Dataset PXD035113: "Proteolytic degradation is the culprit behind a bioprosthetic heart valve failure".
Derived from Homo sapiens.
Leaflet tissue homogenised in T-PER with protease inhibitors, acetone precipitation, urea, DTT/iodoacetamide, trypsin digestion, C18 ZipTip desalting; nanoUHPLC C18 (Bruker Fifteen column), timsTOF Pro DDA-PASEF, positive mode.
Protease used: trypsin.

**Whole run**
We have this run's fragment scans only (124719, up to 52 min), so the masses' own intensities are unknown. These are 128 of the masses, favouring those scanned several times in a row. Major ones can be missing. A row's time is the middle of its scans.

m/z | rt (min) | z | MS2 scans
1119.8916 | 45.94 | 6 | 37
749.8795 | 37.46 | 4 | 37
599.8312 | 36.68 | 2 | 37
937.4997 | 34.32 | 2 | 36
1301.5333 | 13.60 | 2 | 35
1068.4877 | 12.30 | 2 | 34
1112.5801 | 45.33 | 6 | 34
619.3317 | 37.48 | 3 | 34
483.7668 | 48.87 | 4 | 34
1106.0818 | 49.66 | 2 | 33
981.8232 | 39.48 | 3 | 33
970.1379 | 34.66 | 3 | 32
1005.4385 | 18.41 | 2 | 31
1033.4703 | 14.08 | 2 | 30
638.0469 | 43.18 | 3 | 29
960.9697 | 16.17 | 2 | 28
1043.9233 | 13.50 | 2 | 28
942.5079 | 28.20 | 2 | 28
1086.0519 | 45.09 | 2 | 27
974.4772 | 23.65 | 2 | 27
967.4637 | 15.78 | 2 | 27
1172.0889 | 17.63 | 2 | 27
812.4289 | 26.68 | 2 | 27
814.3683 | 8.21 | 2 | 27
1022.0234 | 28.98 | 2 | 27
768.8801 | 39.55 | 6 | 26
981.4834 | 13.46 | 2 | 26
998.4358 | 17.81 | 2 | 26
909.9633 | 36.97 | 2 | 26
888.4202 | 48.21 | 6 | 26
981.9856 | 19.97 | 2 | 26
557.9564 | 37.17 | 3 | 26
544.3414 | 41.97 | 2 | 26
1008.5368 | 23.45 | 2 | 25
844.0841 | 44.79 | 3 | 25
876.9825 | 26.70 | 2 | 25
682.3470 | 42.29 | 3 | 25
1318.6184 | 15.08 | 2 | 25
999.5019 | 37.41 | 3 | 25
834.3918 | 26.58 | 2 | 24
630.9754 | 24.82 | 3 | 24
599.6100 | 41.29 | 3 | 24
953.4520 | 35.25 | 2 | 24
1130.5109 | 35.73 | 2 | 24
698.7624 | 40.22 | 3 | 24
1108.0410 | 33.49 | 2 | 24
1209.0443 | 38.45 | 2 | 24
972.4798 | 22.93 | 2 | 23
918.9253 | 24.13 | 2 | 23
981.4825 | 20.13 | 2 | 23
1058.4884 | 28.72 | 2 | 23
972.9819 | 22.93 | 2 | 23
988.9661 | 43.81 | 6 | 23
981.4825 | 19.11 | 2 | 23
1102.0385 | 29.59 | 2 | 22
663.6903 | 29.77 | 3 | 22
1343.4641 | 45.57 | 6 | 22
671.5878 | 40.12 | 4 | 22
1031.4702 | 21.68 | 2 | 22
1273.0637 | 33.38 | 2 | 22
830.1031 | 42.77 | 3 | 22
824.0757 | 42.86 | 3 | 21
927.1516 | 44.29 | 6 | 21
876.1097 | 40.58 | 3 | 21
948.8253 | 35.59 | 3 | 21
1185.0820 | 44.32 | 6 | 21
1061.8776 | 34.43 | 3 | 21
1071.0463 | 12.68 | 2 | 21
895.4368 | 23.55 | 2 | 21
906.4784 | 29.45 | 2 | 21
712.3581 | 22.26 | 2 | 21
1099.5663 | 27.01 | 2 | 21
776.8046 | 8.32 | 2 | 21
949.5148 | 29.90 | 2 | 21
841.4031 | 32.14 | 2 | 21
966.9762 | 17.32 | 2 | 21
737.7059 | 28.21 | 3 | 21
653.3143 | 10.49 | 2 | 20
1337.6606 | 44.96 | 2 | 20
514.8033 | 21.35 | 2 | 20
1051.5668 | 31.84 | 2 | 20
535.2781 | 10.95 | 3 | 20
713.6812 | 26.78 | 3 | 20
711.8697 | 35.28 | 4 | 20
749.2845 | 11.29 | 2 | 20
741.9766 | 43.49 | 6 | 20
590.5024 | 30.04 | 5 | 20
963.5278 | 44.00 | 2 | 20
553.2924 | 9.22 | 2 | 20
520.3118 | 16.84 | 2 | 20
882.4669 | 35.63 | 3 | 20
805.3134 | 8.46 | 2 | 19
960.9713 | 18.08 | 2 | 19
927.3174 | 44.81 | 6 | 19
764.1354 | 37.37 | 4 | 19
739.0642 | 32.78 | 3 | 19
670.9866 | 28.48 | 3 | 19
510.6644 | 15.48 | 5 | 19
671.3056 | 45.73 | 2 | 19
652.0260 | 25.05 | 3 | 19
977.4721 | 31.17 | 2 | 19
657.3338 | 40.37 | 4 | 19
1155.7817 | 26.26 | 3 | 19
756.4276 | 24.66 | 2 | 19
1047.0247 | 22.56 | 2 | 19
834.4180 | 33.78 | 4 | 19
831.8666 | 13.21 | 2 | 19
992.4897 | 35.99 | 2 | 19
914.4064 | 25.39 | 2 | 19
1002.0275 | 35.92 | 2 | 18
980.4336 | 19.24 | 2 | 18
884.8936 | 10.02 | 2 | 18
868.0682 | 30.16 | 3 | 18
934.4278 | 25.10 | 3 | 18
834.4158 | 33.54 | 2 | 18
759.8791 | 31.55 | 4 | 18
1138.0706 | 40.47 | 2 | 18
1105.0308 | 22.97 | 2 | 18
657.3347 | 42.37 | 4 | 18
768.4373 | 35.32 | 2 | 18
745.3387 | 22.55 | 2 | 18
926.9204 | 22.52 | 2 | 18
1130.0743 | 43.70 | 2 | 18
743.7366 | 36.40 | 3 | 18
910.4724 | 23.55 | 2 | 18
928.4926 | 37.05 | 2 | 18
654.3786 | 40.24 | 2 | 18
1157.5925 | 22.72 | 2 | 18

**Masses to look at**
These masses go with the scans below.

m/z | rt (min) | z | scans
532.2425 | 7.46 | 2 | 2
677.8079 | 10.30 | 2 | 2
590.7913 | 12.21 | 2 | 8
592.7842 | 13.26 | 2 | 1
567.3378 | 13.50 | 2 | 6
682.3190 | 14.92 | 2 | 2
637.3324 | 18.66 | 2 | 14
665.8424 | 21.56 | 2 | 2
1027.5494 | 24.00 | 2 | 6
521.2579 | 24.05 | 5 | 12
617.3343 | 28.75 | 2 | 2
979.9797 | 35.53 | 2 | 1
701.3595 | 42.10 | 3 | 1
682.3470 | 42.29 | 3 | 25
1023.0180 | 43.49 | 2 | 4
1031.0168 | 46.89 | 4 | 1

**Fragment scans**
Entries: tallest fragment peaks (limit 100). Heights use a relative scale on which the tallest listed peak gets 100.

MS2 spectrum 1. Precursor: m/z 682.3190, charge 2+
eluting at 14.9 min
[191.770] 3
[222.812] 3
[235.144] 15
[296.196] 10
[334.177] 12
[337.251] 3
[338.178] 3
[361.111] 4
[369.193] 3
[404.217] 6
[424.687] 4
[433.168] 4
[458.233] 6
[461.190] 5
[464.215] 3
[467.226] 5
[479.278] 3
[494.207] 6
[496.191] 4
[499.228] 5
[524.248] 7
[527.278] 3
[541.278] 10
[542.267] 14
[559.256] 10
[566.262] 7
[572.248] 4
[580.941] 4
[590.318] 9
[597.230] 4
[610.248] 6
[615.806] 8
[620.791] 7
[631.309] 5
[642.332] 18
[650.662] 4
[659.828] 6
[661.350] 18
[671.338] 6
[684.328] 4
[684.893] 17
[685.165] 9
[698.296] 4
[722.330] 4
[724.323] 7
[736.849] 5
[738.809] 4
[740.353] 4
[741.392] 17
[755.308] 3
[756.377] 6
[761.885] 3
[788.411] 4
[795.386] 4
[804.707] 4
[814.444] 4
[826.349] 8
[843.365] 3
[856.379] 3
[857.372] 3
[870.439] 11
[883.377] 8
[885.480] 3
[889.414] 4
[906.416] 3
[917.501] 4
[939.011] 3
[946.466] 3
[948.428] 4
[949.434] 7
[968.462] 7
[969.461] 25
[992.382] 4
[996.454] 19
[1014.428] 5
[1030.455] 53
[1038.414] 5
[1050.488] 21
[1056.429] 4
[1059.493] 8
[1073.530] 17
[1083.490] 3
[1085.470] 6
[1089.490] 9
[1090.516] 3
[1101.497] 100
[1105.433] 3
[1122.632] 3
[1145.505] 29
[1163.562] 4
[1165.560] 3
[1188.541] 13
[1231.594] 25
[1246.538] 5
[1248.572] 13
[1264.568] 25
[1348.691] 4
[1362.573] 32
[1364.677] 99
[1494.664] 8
Ions assigned: 235.144: a2 | 334.177: b3 | 404.217: y4 | 467.226: int(EVTH) | 494.207: b4 | 524.248: y5-17 | 541.278: y5 | 620.791: b11-18^2+ | 642.332: y6 | 722.330: b6 | 741.392: y7 | 870.439: y8 | 1030.455: y9 | 1083.490: y10-18 | 1101.497: y10 | 1145.505: b10 | 1246.538: y11-18 | 1264.568: y11
Match: VYAC[Carbamidomethyl]EVTHQGLS, 99%

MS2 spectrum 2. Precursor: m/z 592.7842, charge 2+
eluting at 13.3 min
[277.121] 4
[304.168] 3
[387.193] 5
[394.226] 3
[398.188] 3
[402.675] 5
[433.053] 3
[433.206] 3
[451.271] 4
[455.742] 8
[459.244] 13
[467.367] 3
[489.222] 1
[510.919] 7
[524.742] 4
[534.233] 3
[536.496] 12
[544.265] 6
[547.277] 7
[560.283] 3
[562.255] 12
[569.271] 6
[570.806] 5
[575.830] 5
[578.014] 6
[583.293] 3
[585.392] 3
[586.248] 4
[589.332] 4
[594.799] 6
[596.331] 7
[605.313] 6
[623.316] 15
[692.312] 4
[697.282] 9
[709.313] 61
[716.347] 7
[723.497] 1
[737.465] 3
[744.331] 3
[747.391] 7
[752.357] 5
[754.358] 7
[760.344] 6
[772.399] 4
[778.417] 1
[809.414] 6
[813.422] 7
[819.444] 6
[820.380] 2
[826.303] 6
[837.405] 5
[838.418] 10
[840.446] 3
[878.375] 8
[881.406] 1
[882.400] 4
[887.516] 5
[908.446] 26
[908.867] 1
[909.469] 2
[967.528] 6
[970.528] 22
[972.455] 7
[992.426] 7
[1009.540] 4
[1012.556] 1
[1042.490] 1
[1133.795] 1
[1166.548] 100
Ions assigned: 277.121: b2 | 433.206: y3 | 562.255: y4 | 605.313: b5-18 | 623.316: b5 | 709.313: y5 | 752.357: b6 | 820.380: y6-17 | 837.405: y6 | 881.406: b7 | 908.446: y7 | 992.426: b8-18
Match: EFAKFEEER, 99%

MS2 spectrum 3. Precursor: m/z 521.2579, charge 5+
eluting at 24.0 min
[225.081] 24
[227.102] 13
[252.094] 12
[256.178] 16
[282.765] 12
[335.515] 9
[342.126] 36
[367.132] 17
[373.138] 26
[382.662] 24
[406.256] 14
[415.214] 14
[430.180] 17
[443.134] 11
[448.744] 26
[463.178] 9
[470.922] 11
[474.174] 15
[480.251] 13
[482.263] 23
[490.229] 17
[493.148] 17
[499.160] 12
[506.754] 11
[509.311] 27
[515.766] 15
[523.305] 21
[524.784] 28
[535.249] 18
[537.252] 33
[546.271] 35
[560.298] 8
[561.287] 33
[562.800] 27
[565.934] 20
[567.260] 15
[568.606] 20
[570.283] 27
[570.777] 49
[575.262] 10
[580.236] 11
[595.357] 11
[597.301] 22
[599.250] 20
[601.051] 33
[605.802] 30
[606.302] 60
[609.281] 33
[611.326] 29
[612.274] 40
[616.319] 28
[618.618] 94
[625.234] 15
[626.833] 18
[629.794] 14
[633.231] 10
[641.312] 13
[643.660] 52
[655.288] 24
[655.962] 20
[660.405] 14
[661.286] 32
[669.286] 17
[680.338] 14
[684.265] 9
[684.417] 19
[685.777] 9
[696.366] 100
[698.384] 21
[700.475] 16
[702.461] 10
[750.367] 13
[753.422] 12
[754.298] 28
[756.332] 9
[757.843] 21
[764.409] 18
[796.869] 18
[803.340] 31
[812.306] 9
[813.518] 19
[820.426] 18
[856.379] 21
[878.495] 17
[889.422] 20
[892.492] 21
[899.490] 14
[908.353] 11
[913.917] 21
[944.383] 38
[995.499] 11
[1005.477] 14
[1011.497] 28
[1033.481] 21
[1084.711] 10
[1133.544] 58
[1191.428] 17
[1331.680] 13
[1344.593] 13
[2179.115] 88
Ions assigned: no ion series assigned
Match: none found

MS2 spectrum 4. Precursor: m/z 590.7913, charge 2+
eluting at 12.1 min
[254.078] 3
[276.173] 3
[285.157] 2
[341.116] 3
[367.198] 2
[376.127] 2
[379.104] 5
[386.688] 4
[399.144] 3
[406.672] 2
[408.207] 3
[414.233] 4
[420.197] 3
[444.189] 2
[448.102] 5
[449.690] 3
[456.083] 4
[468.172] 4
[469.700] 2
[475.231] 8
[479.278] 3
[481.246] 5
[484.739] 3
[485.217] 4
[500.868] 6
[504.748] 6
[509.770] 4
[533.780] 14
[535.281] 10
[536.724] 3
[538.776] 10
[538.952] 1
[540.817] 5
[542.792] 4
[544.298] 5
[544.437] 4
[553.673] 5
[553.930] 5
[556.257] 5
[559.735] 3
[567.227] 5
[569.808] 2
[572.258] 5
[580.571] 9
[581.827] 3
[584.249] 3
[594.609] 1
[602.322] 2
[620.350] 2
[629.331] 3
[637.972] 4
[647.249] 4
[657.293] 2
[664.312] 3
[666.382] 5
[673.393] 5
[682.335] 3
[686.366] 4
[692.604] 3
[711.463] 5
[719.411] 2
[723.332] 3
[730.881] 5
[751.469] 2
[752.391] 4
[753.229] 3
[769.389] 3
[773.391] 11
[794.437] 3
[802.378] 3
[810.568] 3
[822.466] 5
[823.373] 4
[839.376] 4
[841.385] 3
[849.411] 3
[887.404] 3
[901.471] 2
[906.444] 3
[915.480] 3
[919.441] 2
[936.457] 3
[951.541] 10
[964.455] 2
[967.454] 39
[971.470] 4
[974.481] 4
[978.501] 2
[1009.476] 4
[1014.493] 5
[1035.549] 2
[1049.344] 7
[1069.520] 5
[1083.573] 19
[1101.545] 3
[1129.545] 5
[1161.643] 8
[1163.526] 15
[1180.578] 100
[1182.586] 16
Ions assigned: 276.173: y2-18 | 408.207: b3 | 475.231: y8-18^2+ | 533.780: y9^2+ | 629.331: y5 | 686.366: y6 | 773.391: y7 | 887.404: b8 | 967.454: y8 | 1180.578: precursor
Match: NVH[Carbamidomethyl]SGSTFFK, 40%

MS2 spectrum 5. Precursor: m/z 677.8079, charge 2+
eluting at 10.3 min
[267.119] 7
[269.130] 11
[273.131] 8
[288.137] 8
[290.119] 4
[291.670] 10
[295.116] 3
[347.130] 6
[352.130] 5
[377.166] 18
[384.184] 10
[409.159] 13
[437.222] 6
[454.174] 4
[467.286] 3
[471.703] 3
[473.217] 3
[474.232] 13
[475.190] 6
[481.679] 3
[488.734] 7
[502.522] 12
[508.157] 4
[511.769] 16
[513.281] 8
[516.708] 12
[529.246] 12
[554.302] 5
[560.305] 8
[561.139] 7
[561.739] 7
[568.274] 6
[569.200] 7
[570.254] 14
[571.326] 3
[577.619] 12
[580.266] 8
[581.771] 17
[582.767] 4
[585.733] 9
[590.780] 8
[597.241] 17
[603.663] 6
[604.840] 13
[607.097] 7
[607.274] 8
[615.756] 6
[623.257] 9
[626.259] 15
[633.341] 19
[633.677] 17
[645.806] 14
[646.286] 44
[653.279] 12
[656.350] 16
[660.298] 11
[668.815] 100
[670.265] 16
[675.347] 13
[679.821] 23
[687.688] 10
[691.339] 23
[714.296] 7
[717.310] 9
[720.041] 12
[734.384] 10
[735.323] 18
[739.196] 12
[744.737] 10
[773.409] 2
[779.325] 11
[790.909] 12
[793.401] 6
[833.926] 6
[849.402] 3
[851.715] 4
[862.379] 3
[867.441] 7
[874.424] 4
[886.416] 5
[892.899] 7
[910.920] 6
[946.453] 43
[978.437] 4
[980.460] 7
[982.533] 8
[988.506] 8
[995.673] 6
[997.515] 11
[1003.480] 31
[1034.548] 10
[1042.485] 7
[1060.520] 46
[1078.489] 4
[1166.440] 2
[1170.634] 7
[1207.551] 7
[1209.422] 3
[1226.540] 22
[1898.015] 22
Ions assigned: 267.119: a2 | 295.116: b2 | 352.130: b3 | 377.166: y4 | 409.159: b4 | 529.246: b11-18^2+ | 581.771: b12^2+ | 645.806: precursor-64^2+ | 691.339: y7 | 717.310: b8-18 | 735.323: b8 | 849.402: y9 | 946.453: y10 | 978.437: b10 | 1003.480: y11 | 1042.485: y12-18 | 1060.520: y12 | 1207.551: y13
Match: M[Oxidation]FGGPGTASRPSSS, 99%

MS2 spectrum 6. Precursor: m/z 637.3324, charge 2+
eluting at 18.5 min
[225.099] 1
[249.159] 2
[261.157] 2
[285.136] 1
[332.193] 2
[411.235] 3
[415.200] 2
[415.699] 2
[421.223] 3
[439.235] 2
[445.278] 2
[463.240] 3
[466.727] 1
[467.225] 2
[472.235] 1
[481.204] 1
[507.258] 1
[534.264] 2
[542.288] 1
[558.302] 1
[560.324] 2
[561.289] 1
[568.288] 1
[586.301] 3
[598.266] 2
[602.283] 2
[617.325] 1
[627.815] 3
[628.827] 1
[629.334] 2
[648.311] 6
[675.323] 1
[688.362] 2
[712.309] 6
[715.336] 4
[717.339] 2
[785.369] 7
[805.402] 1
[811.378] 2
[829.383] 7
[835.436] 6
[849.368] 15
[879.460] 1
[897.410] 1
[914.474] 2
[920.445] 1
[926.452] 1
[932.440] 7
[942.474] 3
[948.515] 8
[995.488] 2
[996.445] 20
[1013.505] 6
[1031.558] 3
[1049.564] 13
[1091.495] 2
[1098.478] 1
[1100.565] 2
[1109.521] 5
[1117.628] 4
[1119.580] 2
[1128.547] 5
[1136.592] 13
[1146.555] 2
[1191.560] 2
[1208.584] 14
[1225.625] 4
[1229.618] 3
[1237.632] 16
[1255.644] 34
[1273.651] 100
Ions assigned: 225.099: b2 | 261.157: y2 | 332.193: y3 | 411.235: a4 | 415.200: b7^2+ | 421.223: b4-18 | 439.235: b4 | 445.278: y4 | 507.258: b9^2+ | 542.288: y5-17 | 558.302: a5 | 568.288: b5-18 | 586.301: b5 | 628.827: precursor-17^2+ | 688.362: y6 | 715.336: b6 | 811.378: b7-18 | 829.383: b7 | 835.436: y7 | 914.474: a8 | 942.474: b8 | 948.515: y8 | 995.488: b9-18 | 1013.505: b9 | 1031.558: y9-18 | 1049.564: y9 | 1119.580: y10-17 | 1136.592: y10 | 1273.651: precursor
Match: HSTIFENLANK, 99%
Another precursor seems to contribute: YIFHNFM[Oxidation]ER, charge 2, m/z 636.80; its peaks: 598.266: y4 | 675.323: b5 | 712.309: y5 | 849.368: y6 | 996.445: y7 | 1098.478: b8 | 1109.521: y8

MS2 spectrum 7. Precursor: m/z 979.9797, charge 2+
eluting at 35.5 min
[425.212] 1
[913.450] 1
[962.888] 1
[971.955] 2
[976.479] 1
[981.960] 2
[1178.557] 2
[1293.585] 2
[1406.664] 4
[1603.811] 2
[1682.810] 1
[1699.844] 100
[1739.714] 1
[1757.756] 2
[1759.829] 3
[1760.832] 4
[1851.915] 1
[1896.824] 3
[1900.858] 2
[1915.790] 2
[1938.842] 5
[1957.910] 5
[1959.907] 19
Ions assigned: 425.212: y3 | 976.479: y8 | 1178.557: y10 | 1293.585: y11 | 1406.664: y12 | 1682.810: y15-17 | 1699.844: y15
Match: [Carbamidomethyl]-TTPPVLDSDGSFFLYSR, 40%

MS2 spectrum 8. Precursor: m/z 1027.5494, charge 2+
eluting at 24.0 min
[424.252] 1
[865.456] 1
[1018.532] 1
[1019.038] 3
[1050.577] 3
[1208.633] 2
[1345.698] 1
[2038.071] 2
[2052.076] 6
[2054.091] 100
Ions assigned: 424.252: b4 | 865.456: y15^2+ | 1018.532: precursor-18^2+ | 1019.038: precursor-17^2+ | 1050.577: y9 | 1208.633: y11 | 1345.698: y12 | 2054.091: precursor
Match: NPLVWVHASPEHVVVTRN, 90%

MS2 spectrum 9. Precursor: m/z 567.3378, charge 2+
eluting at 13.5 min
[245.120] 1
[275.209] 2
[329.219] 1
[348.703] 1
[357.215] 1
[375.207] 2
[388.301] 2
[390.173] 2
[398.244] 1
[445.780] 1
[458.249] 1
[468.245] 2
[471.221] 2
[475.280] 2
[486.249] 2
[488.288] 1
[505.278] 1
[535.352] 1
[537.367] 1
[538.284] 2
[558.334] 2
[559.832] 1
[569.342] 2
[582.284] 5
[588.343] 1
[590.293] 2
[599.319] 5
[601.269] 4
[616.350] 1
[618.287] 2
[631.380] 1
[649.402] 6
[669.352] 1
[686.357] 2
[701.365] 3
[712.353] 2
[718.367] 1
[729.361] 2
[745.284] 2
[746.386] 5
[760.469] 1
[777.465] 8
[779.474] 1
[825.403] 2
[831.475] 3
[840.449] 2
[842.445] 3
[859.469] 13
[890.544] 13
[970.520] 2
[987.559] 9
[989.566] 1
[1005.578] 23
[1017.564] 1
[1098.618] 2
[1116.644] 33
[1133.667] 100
Ions assigned: 275.209: y2 | 329.219: a3 | 357.215: b3 | 375.207: int(NFL) | 445.780: y7^2+ | 468.245: b4-17 | 471.221: int(DLQN) | 558.334: precursor-18^2+ | 582.284: b5-17 | 599.319: b5 | 649.402: y5 | 729.361: b6-17 | 746.386: b6 | 777.465: y6 | 831.475: a7 | 842.445: b7-17 | 859.469: b7 | 890.544: y7 | 987.559: b8 | 1005.578: y8 | 1133.667: precursor
Match: KDLQNFLKK, 99%

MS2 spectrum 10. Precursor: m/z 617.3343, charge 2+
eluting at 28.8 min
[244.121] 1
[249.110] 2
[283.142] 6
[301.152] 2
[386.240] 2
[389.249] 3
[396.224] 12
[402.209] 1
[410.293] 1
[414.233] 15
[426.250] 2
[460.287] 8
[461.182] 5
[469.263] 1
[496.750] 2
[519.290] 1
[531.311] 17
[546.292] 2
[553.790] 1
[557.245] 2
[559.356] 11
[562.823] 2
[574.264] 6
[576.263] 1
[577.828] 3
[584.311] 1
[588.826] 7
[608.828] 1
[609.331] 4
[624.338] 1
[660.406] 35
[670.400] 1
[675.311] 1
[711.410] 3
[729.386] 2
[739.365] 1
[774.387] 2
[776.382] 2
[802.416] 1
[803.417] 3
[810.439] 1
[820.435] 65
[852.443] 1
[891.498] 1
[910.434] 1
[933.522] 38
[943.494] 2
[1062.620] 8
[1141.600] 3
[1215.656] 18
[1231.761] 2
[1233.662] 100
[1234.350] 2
Ions assigned: 283.142: b3-18 | 301.152: b3 | 386.240: a4 | 389.249: y3 | 396.224: b4-18 | 402.209: y7-17^2+ | 414.233: b4 | 460.287: y4 | 531.311: y9^2+ | 557.245: b5-17 | 559.356: y5 | 574.264: b5 | 588.826: y10^2+ | 608.828: precursor-17^2+ | 660.406: y6 | 675.311: b6 | 774.387: b7 | 802.416: y7-18 | 803.417: y7-17 | 820.435: y7 | 933.522: y8 | 1233.662: precursor
Match: GDKLC[Carbamidomethyl]TVATLR, 99%

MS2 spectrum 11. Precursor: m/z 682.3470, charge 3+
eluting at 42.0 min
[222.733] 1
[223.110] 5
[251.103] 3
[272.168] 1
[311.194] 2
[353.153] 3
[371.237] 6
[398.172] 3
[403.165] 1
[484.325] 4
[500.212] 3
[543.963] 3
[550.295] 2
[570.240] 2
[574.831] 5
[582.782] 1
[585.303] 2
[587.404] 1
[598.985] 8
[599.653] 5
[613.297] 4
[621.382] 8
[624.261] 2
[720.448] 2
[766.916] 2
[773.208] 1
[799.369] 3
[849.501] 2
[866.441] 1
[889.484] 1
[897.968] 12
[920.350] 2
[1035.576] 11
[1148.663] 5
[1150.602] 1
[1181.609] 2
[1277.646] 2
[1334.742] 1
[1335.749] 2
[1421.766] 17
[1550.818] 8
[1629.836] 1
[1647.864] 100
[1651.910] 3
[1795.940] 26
Ions assigned: 223.110: a2 | 251.103: b2 | 272.168: y2 | 311.194: y5^2+ | 371.237: y3 | 398.172: b3 | 484.325: y4 | 500.212: int(PESW) | 574.831: y9^2+ | 598.985: y14^3+ | 613.297: int(PESWL) | 621.382: y5 | 624.261: b5 | 720.448: y6 | 766.916: y12-18^2+ | 849.501: y7 | 897.968: y14^2+ | 1035.576: y8 | 1148.663: y9 | 1334.742: y10 | 1335.749: y10 iso1 | 1421.766: y11 | 1550.818: y12 | 1629.836: y13-18 | 1647.864: y13
Match: SYFPESWLWEVHLVPR, 99%

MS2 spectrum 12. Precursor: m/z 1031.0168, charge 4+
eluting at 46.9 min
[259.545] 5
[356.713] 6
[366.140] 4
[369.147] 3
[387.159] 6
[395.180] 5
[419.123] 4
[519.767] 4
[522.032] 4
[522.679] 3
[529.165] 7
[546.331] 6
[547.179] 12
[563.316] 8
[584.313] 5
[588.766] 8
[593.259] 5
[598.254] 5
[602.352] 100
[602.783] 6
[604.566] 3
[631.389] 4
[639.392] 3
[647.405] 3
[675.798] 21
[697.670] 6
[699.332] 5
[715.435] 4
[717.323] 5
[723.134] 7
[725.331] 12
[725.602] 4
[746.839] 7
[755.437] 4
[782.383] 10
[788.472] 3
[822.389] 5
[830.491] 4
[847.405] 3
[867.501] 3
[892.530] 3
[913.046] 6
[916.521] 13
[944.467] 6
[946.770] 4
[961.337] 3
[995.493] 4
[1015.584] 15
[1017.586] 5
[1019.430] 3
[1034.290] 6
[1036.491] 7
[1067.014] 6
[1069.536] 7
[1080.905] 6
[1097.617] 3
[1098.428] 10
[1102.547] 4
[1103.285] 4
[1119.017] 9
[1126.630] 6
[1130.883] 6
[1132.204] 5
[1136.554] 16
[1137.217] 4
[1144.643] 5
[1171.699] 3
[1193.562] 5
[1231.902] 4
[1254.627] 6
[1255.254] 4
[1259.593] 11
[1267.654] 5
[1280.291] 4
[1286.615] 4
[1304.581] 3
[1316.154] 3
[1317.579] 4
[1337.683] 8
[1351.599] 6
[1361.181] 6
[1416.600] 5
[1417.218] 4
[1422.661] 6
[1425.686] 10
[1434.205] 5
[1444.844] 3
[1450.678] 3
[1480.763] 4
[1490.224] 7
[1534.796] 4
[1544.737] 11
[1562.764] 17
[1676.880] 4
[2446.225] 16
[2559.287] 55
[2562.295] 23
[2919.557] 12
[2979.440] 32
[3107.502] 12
Ions assigned: 419.123: int(C[Carbamidomethyl]EE) | 547.179: int(C[Carbamidomethyl]EEQ) | 563.316: y11-18^2+ | 593.259: b11-18^2+ | 602.352: y6 | 675.798: b12^2+ | 715.435: y7 | 725.331: b13^2+ | 916.521: y9 | 1015.584: y10 | 1067.014: b19^2+ | 1102.547: b20^2+ | 1126.630: y11-17 | 1544.737: b14-18 | 1562.764: b14 | 2446.225: y22 | 2559.287: y23
Match: NN[Deamidated]NEKDMALTAFVLISLQEAKDIC[Carbamidomethyl]EEQVNSLPGSITK, 40%; else N[Deamidated]NNEKDMALTAFVLISLQEAKDIC[Carbamidomethyl]EEQVNSLPGSITK, 25%; else NNN[Deamidated]EKDMALTAFVLISLQEAKDIC[Carbamidomethyl]EEQVNSLPGSITK, 20%
Localization is not certain.

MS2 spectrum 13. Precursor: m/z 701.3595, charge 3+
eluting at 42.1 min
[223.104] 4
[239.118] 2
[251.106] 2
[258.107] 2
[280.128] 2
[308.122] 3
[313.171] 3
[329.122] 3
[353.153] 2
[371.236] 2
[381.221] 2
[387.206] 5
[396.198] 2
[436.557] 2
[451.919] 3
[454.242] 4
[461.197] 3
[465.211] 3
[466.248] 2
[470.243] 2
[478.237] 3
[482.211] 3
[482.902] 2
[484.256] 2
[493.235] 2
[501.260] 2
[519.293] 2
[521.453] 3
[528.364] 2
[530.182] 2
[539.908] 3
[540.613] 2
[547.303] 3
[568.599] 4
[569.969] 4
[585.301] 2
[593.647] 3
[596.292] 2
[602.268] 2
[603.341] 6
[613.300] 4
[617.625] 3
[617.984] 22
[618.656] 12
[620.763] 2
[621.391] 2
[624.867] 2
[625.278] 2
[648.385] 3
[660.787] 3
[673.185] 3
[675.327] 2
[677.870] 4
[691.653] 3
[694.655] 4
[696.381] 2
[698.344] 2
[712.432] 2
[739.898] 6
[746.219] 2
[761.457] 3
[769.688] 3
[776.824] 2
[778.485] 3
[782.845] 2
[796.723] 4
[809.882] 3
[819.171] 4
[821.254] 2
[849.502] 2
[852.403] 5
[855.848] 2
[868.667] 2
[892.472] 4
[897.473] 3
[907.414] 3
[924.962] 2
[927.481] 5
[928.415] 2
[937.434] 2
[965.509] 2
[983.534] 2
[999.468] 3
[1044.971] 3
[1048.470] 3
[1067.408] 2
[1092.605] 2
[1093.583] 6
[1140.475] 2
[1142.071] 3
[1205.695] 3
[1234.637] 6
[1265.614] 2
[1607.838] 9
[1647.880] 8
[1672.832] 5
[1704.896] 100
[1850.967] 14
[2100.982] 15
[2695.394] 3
Ions assigned: no ion series assigned
Match: unknown

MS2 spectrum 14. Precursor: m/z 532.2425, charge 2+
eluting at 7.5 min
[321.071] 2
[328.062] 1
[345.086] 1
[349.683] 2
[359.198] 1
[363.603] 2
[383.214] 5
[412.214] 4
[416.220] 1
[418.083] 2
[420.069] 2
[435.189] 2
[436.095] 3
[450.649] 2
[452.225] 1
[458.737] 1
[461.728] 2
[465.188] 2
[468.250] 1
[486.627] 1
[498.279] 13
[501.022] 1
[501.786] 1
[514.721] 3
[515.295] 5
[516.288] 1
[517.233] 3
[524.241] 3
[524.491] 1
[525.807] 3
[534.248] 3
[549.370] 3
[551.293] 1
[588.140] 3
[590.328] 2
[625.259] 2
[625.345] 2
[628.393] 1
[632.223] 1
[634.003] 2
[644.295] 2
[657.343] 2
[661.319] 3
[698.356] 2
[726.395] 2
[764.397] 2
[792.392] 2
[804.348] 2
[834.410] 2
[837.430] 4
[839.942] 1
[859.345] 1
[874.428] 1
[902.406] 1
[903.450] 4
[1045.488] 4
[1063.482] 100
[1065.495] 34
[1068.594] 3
Ions assigned: 321.071: b2 | 418.083: b3-18 | 436.095: b3 | 452.225: y7^2+ | 498.279: y4-17 | 515.295: y4 | 628.393: y5 | 726.395: y6-17 | 903.450: y7 | 1063.482: precursor
Match: C[Carbamidomethyl]C[Carbamidomethyl]DIPSRR, 90%

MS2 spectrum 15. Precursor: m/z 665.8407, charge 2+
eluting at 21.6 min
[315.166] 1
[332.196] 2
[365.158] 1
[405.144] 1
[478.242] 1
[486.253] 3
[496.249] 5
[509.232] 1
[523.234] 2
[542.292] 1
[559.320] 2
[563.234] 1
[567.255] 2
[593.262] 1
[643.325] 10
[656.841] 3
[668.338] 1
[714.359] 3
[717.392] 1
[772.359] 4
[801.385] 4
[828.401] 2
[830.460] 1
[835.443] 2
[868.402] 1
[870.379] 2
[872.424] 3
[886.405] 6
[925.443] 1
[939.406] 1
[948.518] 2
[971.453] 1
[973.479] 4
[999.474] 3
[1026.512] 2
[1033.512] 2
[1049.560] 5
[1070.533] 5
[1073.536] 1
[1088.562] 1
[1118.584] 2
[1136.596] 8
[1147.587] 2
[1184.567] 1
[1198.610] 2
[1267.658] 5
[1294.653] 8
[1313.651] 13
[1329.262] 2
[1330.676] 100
Ions assigned: 315.166: y3-17 | 332.196: y3 | 365.158: b3-18 | 478.242: b4-18 | 496.249: b4 | 542.292: y5-17 | 559.320: y5 | 643.325: b5 | 656.841: precursor-18^2+ | 772.359: b6 | 835.443: y7 | 868.402: b7-18 | 886.405: b7 | 948.518: y8 | 999.474: b8 | 1049.560: y9 | 1070.533: b9 | 1118.584: y10-18 | 1136.596: y10 | 1184.567: b10 | 1330.676: precursor
Match: [Carbamidomethyl]-HSTIFENLANK, 50%; else H[Carbamidomethyl]STIFENLANK, 40%
Localization is not certain.

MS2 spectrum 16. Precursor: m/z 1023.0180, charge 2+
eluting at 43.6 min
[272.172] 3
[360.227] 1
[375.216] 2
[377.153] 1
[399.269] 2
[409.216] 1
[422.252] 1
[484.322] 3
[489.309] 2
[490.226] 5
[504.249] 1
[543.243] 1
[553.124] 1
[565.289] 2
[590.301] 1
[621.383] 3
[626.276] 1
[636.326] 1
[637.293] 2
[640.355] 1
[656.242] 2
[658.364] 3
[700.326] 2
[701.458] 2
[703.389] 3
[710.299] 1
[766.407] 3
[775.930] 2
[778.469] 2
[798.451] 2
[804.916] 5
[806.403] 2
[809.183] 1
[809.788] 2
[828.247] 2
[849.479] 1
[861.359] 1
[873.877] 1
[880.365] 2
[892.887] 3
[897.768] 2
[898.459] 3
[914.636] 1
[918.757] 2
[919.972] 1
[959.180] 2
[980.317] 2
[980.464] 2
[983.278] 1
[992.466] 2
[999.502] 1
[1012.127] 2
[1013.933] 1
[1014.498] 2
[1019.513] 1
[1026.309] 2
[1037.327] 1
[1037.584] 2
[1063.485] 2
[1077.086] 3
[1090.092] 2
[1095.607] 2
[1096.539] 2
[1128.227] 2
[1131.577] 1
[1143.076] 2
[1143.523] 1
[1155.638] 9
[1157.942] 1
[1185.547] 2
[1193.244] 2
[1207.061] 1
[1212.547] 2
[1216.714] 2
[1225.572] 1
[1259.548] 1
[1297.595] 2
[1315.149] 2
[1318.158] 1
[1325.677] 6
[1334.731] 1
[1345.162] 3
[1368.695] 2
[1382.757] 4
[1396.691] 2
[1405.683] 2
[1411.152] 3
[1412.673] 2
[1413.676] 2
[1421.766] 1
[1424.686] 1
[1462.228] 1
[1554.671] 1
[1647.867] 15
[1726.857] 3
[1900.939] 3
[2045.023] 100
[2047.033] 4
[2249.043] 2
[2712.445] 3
The same neutral mass as scan 11, at another charge, but 2 min later. The peaks in common include scan 11's y2, y4, y5, y10, y11 and y13.
Ions assigned: 272.172: y2 | 484.322: y4 | 621.383: y5 | 849.479: y7 | 1014.498: precursor-17^2+ | 1334.731: y10 | 1421.766: y11 | 1647.867: y13 | 2045.023: precursor
Match: SYFPESWLWEVHLVPR, 90%

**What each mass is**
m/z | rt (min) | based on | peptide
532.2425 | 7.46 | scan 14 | C[Carbamidomethyl]C[Carbamidomethyl]DIPSRR
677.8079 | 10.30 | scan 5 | M[Oxidation]FGGPGTASRPSSS
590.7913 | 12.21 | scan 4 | NVH[Carbamidomethyl]SGSTFFK (only a guess)
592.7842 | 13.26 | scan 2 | EFAKFEEER
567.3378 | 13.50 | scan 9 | KDLQNFLKK
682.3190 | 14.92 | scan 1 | VYAC[Carbamidomethyl]EVTHQGLS
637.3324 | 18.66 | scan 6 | HSTIFENLANK
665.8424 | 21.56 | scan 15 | [Carbamidomethyl]-HSTIFENLANK (site uncertain)
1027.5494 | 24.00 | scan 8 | NPLVWVHASPEHVVVTRN
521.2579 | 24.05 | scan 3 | unknown
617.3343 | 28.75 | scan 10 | GDKLC[Carbamidomethyl]TVATLR
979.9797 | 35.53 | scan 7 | [Carbamidomethyl]-TTPPVLDSDGSFFLYSR (only a guess)
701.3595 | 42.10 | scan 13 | unknown
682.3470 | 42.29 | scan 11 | SYFPESWLWEVHLVPR
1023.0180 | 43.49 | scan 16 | SYFPESWLWEVHLVPR
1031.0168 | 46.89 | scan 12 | NN[Deamidated]NEKDMALTAFVLISLQEAKDIC[Carbamidomethyl]EEQVNSLPGSITK (site uncertain)